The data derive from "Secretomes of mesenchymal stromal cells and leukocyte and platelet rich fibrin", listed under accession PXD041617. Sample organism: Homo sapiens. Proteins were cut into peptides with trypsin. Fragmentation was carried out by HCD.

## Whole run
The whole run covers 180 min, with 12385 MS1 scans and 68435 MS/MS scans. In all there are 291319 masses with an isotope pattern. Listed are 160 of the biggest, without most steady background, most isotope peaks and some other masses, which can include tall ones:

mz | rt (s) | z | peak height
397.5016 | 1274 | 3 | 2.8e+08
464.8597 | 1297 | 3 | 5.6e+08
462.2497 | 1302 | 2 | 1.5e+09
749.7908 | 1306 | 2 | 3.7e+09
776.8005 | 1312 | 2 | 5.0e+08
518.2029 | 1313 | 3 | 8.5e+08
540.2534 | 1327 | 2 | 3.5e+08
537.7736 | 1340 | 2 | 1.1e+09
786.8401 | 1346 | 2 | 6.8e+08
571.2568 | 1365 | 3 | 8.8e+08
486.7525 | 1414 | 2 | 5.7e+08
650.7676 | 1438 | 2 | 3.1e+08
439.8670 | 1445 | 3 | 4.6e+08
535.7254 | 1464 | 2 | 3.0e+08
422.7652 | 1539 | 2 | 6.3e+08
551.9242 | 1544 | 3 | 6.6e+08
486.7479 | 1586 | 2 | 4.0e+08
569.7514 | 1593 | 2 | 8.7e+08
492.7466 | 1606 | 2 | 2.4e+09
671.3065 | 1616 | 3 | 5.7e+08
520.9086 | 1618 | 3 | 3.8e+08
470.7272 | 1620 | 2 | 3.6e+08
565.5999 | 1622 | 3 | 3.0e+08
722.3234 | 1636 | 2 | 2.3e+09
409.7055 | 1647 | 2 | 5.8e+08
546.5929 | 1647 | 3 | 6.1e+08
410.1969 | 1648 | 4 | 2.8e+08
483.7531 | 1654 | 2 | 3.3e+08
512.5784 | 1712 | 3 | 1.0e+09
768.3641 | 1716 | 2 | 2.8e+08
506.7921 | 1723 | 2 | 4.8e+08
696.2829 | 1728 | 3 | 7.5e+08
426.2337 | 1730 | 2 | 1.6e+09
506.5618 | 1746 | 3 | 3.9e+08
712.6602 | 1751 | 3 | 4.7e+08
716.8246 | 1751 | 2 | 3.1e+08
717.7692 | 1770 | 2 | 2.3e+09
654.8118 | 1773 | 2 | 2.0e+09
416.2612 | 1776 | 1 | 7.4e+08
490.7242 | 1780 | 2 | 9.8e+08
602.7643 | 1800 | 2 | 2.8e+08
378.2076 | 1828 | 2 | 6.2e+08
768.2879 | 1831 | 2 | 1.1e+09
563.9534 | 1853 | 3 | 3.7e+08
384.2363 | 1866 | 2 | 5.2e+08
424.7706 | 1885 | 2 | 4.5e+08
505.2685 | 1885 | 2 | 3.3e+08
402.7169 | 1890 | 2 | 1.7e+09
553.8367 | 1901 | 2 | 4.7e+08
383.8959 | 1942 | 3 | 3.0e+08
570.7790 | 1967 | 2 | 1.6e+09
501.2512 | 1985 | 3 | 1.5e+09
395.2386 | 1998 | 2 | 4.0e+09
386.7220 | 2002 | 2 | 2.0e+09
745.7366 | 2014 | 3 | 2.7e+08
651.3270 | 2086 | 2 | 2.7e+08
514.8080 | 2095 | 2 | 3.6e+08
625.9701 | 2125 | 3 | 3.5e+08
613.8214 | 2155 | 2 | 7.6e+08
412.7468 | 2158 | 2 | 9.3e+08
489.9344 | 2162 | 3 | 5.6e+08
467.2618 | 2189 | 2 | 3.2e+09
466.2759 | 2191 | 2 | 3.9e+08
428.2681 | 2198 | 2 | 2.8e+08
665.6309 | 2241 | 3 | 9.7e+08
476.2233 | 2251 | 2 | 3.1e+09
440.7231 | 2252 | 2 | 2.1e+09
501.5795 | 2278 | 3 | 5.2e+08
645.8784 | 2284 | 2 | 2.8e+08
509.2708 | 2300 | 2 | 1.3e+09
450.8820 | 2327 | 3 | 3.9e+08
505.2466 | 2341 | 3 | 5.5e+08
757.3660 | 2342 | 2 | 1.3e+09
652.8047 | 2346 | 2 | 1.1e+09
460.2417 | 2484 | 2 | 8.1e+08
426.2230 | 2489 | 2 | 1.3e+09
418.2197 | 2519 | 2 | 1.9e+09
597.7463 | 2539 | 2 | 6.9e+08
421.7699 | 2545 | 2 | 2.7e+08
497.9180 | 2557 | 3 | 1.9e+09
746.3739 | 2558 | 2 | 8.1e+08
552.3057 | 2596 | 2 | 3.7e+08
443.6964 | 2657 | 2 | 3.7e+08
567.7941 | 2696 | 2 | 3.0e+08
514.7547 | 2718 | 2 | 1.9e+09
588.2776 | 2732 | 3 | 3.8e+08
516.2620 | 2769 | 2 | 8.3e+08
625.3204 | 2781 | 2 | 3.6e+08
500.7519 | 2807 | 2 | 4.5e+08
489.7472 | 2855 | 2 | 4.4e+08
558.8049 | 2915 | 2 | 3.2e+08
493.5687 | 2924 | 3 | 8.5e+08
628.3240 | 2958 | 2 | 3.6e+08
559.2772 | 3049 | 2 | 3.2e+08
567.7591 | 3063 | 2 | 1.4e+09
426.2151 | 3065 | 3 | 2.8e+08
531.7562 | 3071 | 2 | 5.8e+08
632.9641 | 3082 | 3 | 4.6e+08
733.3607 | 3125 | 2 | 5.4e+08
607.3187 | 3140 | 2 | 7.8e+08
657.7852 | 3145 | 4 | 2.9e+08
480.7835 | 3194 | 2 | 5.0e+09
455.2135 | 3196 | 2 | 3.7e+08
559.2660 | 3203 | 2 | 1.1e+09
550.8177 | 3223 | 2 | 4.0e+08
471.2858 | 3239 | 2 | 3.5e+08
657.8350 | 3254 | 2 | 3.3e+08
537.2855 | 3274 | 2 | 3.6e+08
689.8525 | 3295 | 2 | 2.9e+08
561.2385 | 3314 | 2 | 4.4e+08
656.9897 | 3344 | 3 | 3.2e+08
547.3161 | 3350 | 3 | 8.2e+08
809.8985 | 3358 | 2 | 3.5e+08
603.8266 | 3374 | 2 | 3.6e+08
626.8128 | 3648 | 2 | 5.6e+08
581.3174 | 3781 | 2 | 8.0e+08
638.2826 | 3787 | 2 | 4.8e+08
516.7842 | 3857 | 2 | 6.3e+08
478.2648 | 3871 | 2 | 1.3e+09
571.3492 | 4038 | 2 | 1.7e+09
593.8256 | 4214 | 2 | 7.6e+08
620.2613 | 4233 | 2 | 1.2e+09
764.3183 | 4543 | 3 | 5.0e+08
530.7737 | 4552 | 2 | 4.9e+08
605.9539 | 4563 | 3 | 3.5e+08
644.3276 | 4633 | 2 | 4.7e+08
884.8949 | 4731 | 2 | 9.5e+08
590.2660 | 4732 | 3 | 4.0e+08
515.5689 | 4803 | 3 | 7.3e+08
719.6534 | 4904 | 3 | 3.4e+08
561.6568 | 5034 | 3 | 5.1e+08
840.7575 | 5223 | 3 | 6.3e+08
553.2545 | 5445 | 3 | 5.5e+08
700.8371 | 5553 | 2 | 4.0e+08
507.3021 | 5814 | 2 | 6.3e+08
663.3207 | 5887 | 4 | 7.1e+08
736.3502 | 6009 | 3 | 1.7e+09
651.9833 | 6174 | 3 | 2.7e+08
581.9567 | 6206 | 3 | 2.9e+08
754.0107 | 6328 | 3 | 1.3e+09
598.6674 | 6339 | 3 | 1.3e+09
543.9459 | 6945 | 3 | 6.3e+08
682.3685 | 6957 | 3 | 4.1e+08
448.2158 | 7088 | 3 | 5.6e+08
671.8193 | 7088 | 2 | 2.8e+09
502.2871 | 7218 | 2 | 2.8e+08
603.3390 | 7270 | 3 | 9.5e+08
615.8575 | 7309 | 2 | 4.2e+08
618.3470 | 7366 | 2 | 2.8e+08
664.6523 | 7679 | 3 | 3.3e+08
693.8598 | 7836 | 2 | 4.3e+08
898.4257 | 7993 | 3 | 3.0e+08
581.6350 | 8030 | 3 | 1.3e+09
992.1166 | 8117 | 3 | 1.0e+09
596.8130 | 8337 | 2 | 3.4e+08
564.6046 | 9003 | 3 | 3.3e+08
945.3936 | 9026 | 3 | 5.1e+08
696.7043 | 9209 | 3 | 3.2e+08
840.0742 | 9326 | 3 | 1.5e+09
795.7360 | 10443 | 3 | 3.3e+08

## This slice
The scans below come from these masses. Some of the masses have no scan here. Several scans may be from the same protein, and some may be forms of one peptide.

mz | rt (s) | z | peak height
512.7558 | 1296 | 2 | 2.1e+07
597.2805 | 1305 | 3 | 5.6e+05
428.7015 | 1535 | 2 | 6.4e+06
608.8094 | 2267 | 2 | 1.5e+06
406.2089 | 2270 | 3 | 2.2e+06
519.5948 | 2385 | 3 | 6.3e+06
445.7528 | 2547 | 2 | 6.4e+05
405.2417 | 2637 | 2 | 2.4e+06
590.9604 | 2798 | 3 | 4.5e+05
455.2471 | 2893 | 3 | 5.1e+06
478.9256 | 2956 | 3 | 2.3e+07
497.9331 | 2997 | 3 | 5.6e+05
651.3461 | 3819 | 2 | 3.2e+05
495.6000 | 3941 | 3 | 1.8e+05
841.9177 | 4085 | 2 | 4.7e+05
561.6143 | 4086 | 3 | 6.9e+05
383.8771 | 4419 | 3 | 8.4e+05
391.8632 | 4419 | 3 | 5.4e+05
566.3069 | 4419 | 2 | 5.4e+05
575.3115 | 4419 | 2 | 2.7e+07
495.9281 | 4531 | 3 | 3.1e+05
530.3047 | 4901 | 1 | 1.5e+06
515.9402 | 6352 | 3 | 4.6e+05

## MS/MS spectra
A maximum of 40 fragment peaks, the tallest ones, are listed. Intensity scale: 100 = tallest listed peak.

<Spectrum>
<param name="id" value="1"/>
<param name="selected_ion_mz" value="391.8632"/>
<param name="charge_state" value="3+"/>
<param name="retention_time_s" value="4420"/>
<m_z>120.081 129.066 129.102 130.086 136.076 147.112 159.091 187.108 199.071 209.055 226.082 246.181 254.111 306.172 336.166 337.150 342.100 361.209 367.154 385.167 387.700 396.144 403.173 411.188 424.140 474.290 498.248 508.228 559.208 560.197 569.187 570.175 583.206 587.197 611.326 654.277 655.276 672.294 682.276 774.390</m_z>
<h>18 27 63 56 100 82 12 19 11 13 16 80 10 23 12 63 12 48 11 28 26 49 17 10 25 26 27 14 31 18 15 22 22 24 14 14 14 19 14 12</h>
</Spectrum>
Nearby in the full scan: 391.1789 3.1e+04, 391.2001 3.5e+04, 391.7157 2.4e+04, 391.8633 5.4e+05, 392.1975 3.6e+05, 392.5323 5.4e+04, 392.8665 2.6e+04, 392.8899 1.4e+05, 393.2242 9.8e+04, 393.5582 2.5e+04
Peptide: ENGVYLIDVK with an aluminium ion in place of three protons (+23.958 Da) (unlocalised), probability 0.90
Labelled peaks: y1-H2O (129.102), y1-NH3 (130.086), immonium Y (136.076), y1 (147.112), b2-H2O (226.082), y2 (246.181), y5++ (306.172), y3-H2O (367.154), y3 (385.167), y6++ (387.700), y4 (498.248), y5 (611.326), y6 (774.390)

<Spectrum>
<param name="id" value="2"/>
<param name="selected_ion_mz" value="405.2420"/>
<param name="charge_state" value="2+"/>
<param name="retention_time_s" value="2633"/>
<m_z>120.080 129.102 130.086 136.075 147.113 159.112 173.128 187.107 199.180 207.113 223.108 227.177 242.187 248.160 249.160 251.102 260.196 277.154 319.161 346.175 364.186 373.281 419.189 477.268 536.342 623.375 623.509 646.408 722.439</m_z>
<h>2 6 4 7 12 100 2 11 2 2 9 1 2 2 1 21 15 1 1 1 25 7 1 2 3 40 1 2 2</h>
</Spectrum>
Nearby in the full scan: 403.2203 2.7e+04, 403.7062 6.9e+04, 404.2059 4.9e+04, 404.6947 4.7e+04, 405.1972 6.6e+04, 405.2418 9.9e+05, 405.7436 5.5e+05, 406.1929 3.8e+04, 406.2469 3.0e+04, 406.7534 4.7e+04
Peptide: SVSYLLK, probability 0.99
Labelled peaks: y1-H2O (129.102), y1-NH3 (130.086), immonium Y (136.075), y1 (147.113), a2 (159.112), b2 (187.107), LL-CO internal (199.180), SY-CO internal (223.108), LL internal (227.177), y2-H2O (242.187), YL-CO internal (249.160), SY internal (251.102), y2 (260.196), YL internal (277.154), SYL-H2O internal (346.175), SYL internal (364.186), y3 (373.281), b4-H2O (419.189), SYLL internal (477.268), y4 (536.342), y5 (623.375), y6 (722.439)

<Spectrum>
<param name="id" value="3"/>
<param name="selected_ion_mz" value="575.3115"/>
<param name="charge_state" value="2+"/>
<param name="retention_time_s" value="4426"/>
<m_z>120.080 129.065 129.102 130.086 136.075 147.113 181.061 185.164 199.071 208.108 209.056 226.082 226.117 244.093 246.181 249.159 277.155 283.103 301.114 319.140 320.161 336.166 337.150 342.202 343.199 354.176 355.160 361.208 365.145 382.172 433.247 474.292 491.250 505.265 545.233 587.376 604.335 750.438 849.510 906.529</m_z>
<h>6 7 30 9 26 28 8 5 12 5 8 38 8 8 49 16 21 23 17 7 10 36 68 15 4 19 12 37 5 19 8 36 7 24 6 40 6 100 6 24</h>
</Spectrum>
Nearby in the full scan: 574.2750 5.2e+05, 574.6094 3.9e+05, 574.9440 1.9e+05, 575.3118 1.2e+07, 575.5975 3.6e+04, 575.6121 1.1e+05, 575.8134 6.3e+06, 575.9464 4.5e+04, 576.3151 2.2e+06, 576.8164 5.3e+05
Compared with scan 1, this peptide measures about 23.96 Da lighter. Shared peaks include scan 1's y1 and y2. Moved by the same mass: scan 1's y3 to 361.208, y4 to 474.292, y5 to 587.376, y6 to 750.438.
Peptide: ENGVYLIDVK, probability 0.99
Labelled peaks: y1-H2O (129.102), y1-NH3 (130.086), immonium Y (136.075), y1 (147.113), b2-H2O (226.082), b2 (244.093), y2 (246.181), YL-CO internal (249.159), YL internal (277.155), b3-H2O (283.103), b3 (301.114), GVY internal (320.161), LID internal (342.202), y3-H2O (343.199), y3 (361.208), b4-H2O (382.172), GVYL internal (433.247), y4 (474.292), YLID internal (505.265), b5-H2O (545.233), y5 (587.376), y6 (750.438), y7 (849.510), y8 (906.529)

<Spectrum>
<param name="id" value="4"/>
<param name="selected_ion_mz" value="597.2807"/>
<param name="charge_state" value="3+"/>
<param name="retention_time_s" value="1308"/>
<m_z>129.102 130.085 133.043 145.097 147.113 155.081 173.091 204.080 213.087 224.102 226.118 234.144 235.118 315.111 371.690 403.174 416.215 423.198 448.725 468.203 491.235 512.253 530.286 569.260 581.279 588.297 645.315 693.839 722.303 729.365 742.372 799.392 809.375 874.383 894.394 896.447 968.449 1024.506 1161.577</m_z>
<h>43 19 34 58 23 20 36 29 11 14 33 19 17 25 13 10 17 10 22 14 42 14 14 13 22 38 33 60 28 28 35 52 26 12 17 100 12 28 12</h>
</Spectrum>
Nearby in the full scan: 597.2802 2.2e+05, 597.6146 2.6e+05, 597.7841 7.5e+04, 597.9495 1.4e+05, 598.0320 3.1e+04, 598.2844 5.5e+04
Peptide: ATC(cam)APQHGAPGPGPADASK, probability 0.99
Labelled peaks: y1-H2O (129.102), y1-NH3 (130.085), immonium C(cam) (133.043), a2 (145.097), y1 (147.113), b2-H2O (155.081), b2 (173.091), PQ internal (226.118), y2 (234.144), b3-H2O (315.111), y8++ (371.690), b8-H2O++ (403.174), y10++ (448.725), PQHGA internal (491.235), y13++ (581.279), y6 (588.297), y7 (645.315), y15++ (693.839), y16++ (729.365), y8 (742.372), y9 (799.392), y17++ (809.375), b9 (894.394), y10 (896.447), y12 (1024.506), y13 (1161.577)

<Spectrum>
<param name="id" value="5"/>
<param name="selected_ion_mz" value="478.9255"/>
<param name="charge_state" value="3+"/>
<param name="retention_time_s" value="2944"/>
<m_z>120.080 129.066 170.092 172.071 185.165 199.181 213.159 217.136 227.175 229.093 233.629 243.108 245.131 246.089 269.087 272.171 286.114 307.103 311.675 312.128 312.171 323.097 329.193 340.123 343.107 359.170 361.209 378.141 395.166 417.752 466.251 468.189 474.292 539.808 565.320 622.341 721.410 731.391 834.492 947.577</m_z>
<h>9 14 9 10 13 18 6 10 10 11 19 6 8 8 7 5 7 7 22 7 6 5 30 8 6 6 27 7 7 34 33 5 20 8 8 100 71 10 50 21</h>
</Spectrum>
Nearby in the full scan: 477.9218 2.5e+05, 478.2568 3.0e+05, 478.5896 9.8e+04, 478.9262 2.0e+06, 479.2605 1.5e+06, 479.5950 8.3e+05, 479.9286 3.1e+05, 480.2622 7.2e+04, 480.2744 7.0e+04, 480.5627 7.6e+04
Peptide: AGNNMLLVGVHGPR, probability 0.99
Labelled peaks: b2 (129.066), GN internal (172.071), LV-CO internal (185.165), LL-CO internal (199.181), LV internal (213.159), ML-CO internal (217.136), LL internal (227.175), NN internal (229.093), y4++ (233.629), b3 (243.108), ML internal (245.131), NM internal (246.089), y2 (272.171), GNN internal (286.114), y6++ (311.675), y3 (329.193), b4-NH3 (340.123), y7++ (361.209), y8++ (417.752), y4 (466.251), y9++ (474.292), y10++ (539.808), y5 (565.320), y6 (622.341), y7 (721.410), y8 (834.492), y9 (947.577)

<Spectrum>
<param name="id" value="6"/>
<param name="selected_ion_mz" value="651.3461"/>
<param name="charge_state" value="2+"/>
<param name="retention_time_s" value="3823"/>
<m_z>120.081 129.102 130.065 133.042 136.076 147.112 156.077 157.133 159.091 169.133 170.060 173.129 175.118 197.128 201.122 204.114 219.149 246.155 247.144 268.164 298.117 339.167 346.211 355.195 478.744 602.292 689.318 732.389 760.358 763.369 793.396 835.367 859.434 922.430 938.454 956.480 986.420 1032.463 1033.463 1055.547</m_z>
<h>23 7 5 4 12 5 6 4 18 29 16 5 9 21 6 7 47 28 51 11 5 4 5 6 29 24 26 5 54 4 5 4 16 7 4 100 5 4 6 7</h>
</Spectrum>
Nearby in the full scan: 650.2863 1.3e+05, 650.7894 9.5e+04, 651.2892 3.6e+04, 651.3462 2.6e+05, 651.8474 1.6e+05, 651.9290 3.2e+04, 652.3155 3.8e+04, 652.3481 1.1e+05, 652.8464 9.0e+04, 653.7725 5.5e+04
Peptide: FVVPVASPSGDAR, probability 0.99
Labelled peaks: immonium F (120.081), VP-CO internal (169.133), y1 (175.118), VP internal (197.128), a2 (219.149), y2 (246.155), b2 (247.144), PVA internal (268.164), b3 (346.211), PVAS internal (355.195), y10++ (478.744), y6 (602.292), y7 (689.318), y8 (760.358), y9 (859.434), y10-H2O (938.454), y10 (956.480), y11 (1055.547)

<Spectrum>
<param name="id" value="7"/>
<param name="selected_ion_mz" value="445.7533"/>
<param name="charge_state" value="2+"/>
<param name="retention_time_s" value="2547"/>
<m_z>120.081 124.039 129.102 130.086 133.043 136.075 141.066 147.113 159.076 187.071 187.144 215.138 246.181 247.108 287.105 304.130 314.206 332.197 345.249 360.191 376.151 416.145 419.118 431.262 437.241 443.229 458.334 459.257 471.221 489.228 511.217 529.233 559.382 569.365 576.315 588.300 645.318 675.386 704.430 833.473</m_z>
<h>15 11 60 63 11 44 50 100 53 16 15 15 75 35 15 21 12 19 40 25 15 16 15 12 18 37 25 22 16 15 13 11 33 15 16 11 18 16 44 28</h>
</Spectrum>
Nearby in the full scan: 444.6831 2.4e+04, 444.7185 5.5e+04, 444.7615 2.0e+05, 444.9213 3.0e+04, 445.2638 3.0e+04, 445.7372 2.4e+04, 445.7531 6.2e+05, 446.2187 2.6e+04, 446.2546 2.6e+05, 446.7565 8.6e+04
Peptide: GEYT(-h2o)LVVK, probability 0.50
Labelled peaks: y1-H2O (129.102), y1-NH3 (130.086), immonium Y (136.075), y1 (147.113), a2 (159.076), b2 (187.071), y2 (246.181), YT(-h2o) internal (247.108), y3 (345.249), YT(-h2o)L internal (360.191), EYT(-h2o) internal (376.151), p-NH3++ (437.241), y4 (458.334), YT(-h2o)LV internal (459.257), b6 (645.318), y6 (704.430), y7 (833.473)

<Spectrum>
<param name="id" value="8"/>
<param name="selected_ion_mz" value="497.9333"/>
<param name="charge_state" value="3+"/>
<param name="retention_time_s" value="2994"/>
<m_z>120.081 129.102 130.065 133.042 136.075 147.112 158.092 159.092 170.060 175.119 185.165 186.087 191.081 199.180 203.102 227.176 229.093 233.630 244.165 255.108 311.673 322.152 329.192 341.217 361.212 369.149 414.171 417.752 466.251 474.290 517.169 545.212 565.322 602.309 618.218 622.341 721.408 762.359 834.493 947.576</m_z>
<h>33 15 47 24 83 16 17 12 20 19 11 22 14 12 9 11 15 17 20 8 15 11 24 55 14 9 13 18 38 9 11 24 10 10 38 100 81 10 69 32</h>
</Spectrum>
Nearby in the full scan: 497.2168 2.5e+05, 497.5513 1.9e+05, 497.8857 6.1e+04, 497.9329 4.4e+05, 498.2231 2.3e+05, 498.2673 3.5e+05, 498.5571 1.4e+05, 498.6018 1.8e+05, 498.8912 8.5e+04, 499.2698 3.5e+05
Against scan 5, this peptide measures about 57.02 Da heavier. Recurring here: that scan's y6, y6++, y7, y7++, y8, y8++, y9 and y9++. Moved by the same mass: scan 5's b2 to 186.087.
Peptide: (cam)-AGNNMLLVGVHGPR, probability 0.70
Labelled peaks: a2 (158.092), y1 (175.119), b2 (186.087), LL-CO internal (199.180), LL internal (227.176), NN internal (229.093), y4++ (233.630), y6++ (311.673), y3 (329.192), y7++ (361.212), b4 (414.171), y8++ (417.752), y4 (466.251), y9++ (474.290), b5 (545.212), y5 (565.322), y6 (622.341), y7 (721.408), y8 (834.493), y9 (947.576)

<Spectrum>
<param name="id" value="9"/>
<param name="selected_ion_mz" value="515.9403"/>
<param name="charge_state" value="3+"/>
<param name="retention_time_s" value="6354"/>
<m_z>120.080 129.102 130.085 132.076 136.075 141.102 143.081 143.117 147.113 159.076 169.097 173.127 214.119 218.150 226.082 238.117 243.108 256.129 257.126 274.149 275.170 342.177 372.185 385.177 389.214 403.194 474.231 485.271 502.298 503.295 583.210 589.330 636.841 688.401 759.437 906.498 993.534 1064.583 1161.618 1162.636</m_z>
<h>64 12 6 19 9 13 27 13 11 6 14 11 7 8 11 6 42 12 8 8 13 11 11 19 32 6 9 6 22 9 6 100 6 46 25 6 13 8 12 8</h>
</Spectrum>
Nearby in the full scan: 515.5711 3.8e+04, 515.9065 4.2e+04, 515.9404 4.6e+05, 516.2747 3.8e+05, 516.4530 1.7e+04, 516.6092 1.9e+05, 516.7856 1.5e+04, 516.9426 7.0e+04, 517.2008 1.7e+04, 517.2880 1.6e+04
Peptide: (carb)-VNQPASFAVSLNGAK, probability 0.85
Labelled peaks: immonium F (120.080), y1-H2O (129.102), y1-NH3 (130.085), PA-CO internal (141.102), b1 (143.081), y1 (147.113), AS internal (159.076), PA internal (169.097), y2 (218.150), PAS-H2O internal (238.117), NQ internal (243.108), PAS internal (256.129), b2 (257.126), y3 (275.170), y4-NH3 (372.185), b3 (385.177), y4 (389.214), PASF internal (403.194), PASFA internal (474.231), y5-NH3 (485.271), y5 (502.298), y6 (589.330), y7 (688.401), y8 (759.437), y9 (906.498), y10 (993.534), y11 (1064.583), y12 (1161.618)

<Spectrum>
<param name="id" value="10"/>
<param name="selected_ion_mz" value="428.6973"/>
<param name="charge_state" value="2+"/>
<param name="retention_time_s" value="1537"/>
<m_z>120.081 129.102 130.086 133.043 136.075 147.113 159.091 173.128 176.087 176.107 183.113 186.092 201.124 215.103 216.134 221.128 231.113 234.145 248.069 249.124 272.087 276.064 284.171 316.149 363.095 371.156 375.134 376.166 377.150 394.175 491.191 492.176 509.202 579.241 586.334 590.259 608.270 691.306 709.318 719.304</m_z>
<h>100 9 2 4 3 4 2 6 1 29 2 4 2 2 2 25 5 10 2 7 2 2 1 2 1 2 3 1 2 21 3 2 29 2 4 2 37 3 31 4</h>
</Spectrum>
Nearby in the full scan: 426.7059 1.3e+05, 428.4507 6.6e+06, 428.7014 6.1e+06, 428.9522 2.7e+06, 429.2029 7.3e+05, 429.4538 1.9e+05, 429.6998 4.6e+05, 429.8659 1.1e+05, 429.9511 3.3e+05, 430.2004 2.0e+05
Peptide: FTVDC(cam)SK, probability 0.99
Labelled peaks: immonium F (120.081), y1-H2O (129.102), y1-NH3 (130.086), immonium C(cam) (133.043), y1 (147.113), TV-CO internal (173.128), TV-H2O internal (183.113), TV internal (201.124), VD internal (215.103), y2-H2O (216.134), a2 (221.128), b2-H2O (231.113), y2 (234.145), C(cam)S internal (248.069), b2 (249.124), DC(cam) internal (276.064), TVD internal (316.149), DC(cam)S internal (363.095), VDC(cam) internal (375.134), y3-H2O (376.166), y3-NH3 (377.150), y3 (394.175), y4-H2O (491.191), y4-NH3 (492.176), y4 (509.202), y5-H2O (590.259), y5 (608.270), y6-H2O (691.306), y6 (709.318)

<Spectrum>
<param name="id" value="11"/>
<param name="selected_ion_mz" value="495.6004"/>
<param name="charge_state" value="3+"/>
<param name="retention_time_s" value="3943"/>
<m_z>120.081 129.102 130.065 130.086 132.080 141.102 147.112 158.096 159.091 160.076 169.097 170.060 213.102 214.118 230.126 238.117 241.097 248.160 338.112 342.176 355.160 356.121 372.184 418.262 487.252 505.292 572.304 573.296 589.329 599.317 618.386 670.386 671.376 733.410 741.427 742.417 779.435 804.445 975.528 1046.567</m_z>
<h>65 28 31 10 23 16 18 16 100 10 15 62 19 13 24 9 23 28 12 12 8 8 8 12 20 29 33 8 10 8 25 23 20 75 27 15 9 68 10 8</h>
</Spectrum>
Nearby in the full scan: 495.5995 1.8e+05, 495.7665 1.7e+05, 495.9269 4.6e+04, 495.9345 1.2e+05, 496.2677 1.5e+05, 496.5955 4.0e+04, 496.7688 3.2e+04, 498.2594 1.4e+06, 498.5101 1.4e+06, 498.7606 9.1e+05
Peptide: VNQPASFAVS(-h2o)LNGAK, probability 0.45
Labelled peaks: immonium F (120.081), y1-H2O (129.102), y1-NH3 (130.086), y1 (147.112), b2 (214.118), b3 (342.176), y4-NH3 (372.184), y12++ (572.304), y7 (670.386), y8 (741.427), y10 (975.528), y11 (1046.567)

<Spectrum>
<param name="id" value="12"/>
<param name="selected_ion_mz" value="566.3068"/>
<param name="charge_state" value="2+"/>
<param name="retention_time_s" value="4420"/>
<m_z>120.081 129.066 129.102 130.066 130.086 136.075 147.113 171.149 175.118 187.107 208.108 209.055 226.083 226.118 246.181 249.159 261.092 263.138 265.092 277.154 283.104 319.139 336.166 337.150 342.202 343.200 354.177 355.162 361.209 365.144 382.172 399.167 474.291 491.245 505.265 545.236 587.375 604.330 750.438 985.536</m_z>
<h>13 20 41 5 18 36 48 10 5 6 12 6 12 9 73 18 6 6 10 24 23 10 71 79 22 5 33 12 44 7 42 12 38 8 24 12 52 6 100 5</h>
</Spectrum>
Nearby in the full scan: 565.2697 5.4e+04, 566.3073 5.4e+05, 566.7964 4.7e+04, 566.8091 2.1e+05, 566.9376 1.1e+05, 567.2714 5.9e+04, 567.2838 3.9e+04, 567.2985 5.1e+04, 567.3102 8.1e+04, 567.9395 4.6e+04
Relative to scan 3, this peptide measures about 18.01 Da lighter. The peaks in common include that scan's y1, y2, y3, y4, y5 and y6. Shifted by that mass: scan 3's b2 to 226.083, b3 to 283.104.
Peptide: (pyro)-ENGVYLIDVK, probability 0.75
Labelled peaks: y1-H2O (129.102), y1-NH3 (130.086), immonium Y (136.075), y1 (147.113), b2-NH3 (209.055), b2 (226.083), y2 (246.181), YL-CO internal (249.159), VY internal (263.138), b3-H2O (265.092), YL internal (277.154), b3 (283.104), LID internal (342.202), y3-H2O (343.200), a4 (354.177), y3 (361.209), b4-NH3 (365.144), b4 (382.172), y4 (474.291), YLID internal (505.265), b5 (545.236), y5 (587.375), y6 (750.438)

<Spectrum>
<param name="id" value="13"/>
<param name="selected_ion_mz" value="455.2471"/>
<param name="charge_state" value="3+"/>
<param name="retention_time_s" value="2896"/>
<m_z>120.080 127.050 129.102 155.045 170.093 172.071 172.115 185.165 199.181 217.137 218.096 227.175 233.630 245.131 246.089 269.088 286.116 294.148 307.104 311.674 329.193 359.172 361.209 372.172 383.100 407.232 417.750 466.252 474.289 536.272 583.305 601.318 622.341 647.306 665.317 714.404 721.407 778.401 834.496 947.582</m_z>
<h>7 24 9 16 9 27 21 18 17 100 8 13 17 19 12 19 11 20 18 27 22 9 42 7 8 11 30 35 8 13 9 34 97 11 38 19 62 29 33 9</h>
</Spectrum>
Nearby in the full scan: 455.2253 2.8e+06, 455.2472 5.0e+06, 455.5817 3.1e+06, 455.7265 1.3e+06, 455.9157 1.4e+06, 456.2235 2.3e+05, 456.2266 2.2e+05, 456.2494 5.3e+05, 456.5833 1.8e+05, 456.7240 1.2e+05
Compared with scan 5, the neutral mass is about 71.04 Da lighter. Recurring here: that scan's y6, y6++, y7, y7++, y8, y8++, y9 and y9++. Moved by the same mass: that scan's b3 to 172.071 (b2 here).
Peptide: GNNMLLVGVHGPR, probability 0.99
Labelled peaks: b2-NH3 (155.045), b2 (172.071), LL-CO internal (199.181), ML-CO internal (217.137), NM-CO internal (218.096), LL internal (227.175), y4++ (233.630), ML internal (245.131), NM internal (246.089), b3-NH3 (269.088), b3 (286.116), y6++ (311.674), y3 (329.193), NML internal (359.172), y7++ (361.209), y8++ (417.750), y4 (466.252), y9++ (474.289), y6 (622.341), y7 (721.407), y8 (834.496), y9 (947.582)

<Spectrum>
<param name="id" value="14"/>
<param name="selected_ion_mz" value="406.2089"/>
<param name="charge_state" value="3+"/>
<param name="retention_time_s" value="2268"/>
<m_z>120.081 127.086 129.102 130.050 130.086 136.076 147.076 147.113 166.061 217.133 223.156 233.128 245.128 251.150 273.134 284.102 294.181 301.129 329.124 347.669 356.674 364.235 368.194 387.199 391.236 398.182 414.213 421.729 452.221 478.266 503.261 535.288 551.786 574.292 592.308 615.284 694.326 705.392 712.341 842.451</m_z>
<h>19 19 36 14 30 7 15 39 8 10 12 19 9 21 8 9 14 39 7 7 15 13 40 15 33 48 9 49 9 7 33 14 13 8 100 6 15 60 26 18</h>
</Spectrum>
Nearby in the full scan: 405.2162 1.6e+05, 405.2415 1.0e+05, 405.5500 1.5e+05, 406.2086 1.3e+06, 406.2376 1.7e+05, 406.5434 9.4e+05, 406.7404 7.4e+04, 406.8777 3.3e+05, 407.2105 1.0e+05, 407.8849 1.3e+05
Peptide: GGPYHIGGSPFK, probability 0.99
Labelled peaks: immonium F (120.081), y1-H2O (129.102), y1-NH3 (130.086), immonium Y (136.076), y1 (147.113), PF-CO internal (217.133), HI-CO internal (223.156), PF internal (245.128), HI internal (251.150), YH-CO internal (273.134), y2 (294.181), YH internal (301.129), y10+++ (368.194), y11+++ (387.199), y3 (391.236), PYH internal (398.182), YHI internal (414.213), y8++ (421.729), y4 (478.266), y9++ (503.261), y5 (535.288), y10++ (551.786), y6-H2O (574.292), y6 (592.308), y7 (705.392), y8 (842.451)

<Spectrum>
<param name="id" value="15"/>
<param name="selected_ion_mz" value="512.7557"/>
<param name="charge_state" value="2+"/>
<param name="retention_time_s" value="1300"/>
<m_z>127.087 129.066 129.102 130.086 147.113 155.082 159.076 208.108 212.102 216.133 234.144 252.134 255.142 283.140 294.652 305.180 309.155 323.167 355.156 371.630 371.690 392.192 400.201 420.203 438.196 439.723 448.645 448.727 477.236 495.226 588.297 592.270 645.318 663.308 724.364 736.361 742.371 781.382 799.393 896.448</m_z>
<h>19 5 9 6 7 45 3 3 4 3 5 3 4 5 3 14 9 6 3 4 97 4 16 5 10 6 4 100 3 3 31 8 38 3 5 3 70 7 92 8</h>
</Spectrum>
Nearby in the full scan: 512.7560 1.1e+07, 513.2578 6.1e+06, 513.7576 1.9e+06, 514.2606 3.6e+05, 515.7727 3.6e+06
Relative to scan 4, the neutral mass is about 765.32 Da lighter. The peaks in common include that scan's y2, y6, y7, y8, y8++, y9, y10 and y10++. Shifted by that mass: that scan's b9 to 129.066 (b2 here).
Peptide: GAPGPGPADASK, probability 0.99
Labelled peaks: PG-CO internal (127.087), b2 (129.066), y1-H2O (129.102), y1-NH3 (130.086), y1 (147.113), PG internal (155.082), AS internal (159.076), b3-H2O (208.108), GPG internal (212.102), y2-H2O (216.133), y2 (234.144), PGP internal (252.134), a4 (255.142), b4 (283.140), y6++ (294.652), y3 (305.180), PGPG internal (309.155), y7++ (323.167), y8++ (371.690), y9++ (400.201), PGPAD internal (438.196), y10-H2O++ (439.723), y10++ (448.727), y6 (588.297), y7 (645.318), y8-H2O (724.364), y8 (742.371), y9-H2O (781.382), y9 (799.393), y10 (896.448)

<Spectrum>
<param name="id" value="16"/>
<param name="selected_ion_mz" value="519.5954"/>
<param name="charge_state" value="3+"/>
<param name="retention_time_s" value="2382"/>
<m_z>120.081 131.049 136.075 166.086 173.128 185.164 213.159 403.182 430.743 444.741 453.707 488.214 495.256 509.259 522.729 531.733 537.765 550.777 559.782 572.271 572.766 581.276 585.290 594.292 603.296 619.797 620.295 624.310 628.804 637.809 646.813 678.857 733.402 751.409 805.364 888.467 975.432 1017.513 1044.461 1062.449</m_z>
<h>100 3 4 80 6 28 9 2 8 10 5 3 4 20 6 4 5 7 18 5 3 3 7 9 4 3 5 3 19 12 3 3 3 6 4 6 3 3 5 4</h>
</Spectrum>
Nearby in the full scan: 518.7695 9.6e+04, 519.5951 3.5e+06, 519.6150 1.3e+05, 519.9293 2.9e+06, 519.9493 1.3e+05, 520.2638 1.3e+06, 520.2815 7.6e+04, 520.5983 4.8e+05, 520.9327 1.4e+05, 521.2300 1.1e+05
Peptide: LVSNHSLHETSSVF, probability 0.99
Labelled peaks: immonium F (120.081), y1 (166.086), a2 (185.164), b2 (213.159), b8++ (444.741), b9++ (509.259), b10-H2O++ (550.777), b10++ (559.782), y10++ (572.271), b11-H2O++ (594.292), b11++ (603.296), y11-H2O++ (620.295), b12-H2O++ (637.809), b12++ (646.813), b7-H2O (733.402), b7 (751.409), b8 (888.467), b9 (1017.513)

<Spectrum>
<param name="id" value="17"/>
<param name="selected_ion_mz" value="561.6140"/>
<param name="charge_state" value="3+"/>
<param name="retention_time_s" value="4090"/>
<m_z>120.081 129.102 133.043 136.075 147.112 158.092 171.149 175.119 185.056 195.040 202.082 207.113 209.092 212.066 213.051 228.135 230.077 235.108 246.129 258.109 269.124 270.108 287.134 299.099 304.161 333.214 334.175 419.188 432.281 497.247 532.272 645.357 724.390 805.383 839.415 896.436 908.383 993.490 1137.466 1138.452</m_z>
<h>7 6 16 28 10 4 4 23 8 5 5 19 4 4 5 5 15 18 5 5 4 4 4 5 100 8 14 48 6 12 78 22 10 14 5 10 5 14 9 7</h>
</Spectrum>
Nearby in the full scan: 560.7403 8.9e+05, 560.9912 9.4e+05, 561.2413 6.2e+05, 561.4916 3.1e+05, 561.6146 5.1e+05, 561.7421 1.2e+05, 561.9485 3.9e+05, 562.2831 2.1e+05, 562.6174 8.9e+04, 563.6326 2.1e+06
Peptide: AYVVQEPGDYEVSVK, probability 0.99
Labelled peaks: y1-H2O (129.102), immonium Y (136.075), y1 (147.112), a2 (207.113), b2 (235.108), PGD internal (270.108), y3 (333.214), b3 (334.175), y4 (432.281), y9++ (497.247), y6 (724.390), y7 (839.415), y8 (896.436), y9 (993.490)

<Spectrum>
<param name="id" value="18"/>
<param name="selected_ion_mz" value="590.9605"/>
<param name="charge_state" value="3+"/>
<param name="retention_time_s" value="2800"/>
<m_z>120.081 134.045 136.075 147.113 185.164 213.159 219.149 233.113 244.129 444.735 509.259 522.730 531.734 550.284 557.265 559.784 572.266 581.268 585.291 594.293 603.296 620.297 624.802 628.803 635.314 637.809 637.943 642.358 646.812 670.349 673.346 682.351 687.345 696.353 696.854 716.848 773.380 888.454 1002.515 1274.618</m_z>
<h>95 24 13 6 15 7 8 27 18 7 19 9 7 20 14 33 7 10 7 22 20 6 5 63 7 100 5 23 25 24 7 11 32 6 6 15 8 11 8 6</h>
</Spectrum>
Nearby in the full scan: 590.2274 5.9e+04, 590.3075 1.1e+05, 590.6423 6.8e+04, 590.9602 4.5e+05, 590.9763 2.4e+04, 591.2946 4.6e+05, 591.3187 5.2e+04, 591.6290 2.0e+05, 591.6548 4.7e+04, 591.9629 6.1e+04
Against scan 16, this peptide measures about 214.10 Da heavier. Shared peaks include scan 16's b2, b8, b8++, b9++, b10++, b11++ and b12++.
Peptide: LVSNHSLHETSSVFVD, probability 0.99
Labelled peaks: immonium F (120.081), y1 (134.045), a2 (185.164), b2 (213.159), y2 (233.113), b8++ (444.735), b9++ (509.259), b10++ (559.784), p-NH3+++ (585.291), b11-H2O++ (594.293), b11++ (603.296), b12-H2O++ (637.809), b12++ (646.812), b13-H2O++ (687.345), b13++ (696.353), b13++ M+1 (696.854), b8 (888.454), b12-H2O (1274.618)

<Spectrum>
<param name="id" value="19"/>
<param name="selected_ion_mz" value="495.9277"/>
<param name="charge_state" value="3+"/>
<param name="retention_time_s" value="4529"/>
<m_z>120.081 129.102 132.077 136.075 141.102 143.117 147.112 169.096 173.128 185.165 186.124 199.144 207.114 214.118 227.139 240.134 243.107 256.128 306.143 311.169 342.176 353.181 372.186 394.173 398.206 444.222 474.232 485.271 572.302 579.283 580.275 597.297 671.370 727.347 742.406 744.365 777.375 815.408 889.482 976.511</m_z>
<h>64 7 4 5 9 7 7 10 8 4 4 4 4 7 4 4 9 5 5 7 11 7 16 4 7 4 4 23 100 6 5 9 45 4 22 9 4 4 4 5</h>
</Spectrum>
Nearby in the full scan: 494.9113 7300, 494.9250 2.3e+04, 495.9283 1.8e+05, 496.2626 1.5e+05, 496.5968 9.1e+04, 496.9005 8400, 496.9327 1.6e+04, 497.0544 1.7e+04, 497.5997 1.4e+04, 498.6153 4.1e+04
Peptide: VNQPASFAVSLN(-nh3)GAK, probability 0.70
Labelled peaks: immonium F (120.081), y1-H2O (129.102), PA-CO internal (141.102), y1 (147.112), PA internal (169.096), a2 (186.124), b2 (214.118), NQ internal (243.107), PAS internal (256.128), ASF internal (306.143), b3 (342.176), y4 (372.186), PASFA internal (474.232), y5 (485.271), y6 (572.302), b6-H2O (579.283), b6-NH3 (580.275), b6 (597.297), y7 (671.370), b7-NH3 (727.347), y8 (742.406), b7 (744.365), b8 (815.408), y9 (889.482), y10 (976.511)

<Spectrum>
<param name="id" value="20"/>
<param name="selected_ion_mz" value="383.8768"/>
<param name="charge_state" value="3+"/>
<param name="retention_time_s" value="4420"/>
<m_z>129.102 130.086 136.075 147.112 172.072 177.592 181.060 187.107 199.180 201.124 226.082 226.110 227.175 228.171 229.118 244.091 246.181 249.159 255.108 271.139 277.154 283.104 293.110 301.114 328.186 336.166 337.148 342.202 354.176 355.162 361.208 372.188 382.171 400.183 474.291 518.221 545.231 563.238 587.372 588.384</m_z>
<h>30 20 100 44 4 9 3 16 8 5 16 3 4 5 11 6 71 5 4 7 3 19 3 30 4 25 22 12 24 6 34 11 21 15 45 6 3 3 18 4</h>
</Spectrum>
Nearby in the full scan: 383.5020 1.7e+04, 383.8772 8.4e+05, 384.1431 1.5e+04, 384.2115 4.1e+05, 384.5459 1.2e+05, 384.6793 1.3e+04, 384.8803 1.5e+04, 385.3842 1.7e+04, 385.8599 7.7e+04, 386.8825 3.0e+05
Same neutral mass as scan 3, in a different charge state and at about the same time. Recurring here: that scan's b2, b3, y1, y2, y3, y4 and y5.
Peptide: ENGVYLIDVK, probability 0.99
Labelled peaks: y1-H2O (129.102), y1-NH3 (130.086), immonium Y (136.075), y1 (147.112), NG internal (172.072), LI-CO internal (199.180), ID-CO internal (201.124), b2-H2O (226.082), LI internal (227.175), y2-H2O (228.171), ID internal (229.118), b2 (244.091), y2 (246.181), YL-CO internal (249.159), NGV internal (271.139), YL internal (277.154), b3-H2O (283.104), b3 (301.114), IDV internal (328.186), LID internal (342.202), y3 (361.208), a4 (372.188), b4-H2O (382.171), b4 (400.183), y4 (474.291), b5-H2O (545.231), b5 (563.238), y5 (587.372)

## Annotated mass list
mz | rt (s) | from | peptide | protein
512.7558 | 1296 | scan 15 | GAPGPGPADASK | FLNA
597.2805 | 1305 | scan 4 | ATC(cam)APQHGAPGPGPADASK | FLNA
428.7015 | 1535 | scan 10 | FTVDC(cam)SK | FLNA (or a close relative)
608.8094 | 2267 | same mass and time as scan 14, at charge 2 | GGPYHIGGSPFK | FLNA
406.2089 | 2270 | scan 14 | GGPYHIGGSPFK | FLNA
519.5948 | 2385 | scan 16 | LVSNHSLHETSSVF | FLNA
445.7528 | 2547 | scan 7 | GEYT(-h2o)LVVK (uncertain) | FLNA, if the peptide is right
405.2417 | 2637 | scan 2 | SVSYLLK | FLNA
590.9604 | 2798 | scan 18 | LVSNHSLHETSSVFVD | FLNA
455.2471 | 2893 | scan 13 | GNNMLLVGVHGPR | FLNA
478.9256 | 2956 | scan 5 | AGNNMLLVGVHGPR | FLNA
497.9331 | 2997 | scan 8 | (cam)-AGNNMLLVGVHGPR (uncertain) | FLNA, if the peptide is right
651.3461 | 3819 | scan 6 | FVVPVASPSGDAR | FLNA
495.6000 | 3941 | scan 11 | VNQPASFAVS(-h2o)LNGAK (only a guess) | FLNA, if the peptide is right
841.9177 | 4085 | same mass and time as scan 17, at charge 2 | AYVVQEPGDYEVSVK | FLNA
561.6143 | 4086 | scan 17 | AYVVQEPGDYEVSVK | FLNA
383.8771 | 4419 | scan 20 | ENGVYLIDVK | FLNA
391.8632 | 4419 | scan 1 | ENGVYLIDVK and an aluminium ion in place of three protons (+23.958 Da), position not fixed by the fragments | FLNA
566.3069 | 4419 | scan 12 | (pyro)-ENGVYLIDVK (uncertain) | FLNA, if the peptide is right
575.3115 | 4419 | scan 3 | ENGVYLIDVK | FLNA
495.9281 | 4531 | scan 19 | VNQPASFAVSLN(-nh3)GAK (uncertain) | FLNA, if the peptide is right
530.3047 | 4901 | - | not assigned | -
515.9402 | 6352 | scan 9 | (carb)-VNQPASFAVSLNGAK | FLNA

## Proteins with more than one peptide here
- Scans 1, 2, 3, 4, 5, 6, 9, 10, 13, 14, 15, 16, 17, 18 and 20: 13 peptides of Filamin-A (FLNA, P21333). These scans cover residues 2296-2310, 2321-2333, 2347-2361, 2396-2405, 2502-2513, 2521-2536, 2541-2559, 2578-2598 and 2615-2621 of its 2647 residues. 1 of the peptides could also come from a close relative. Scans 7, 8, 11, 12 and 19 may belong here too.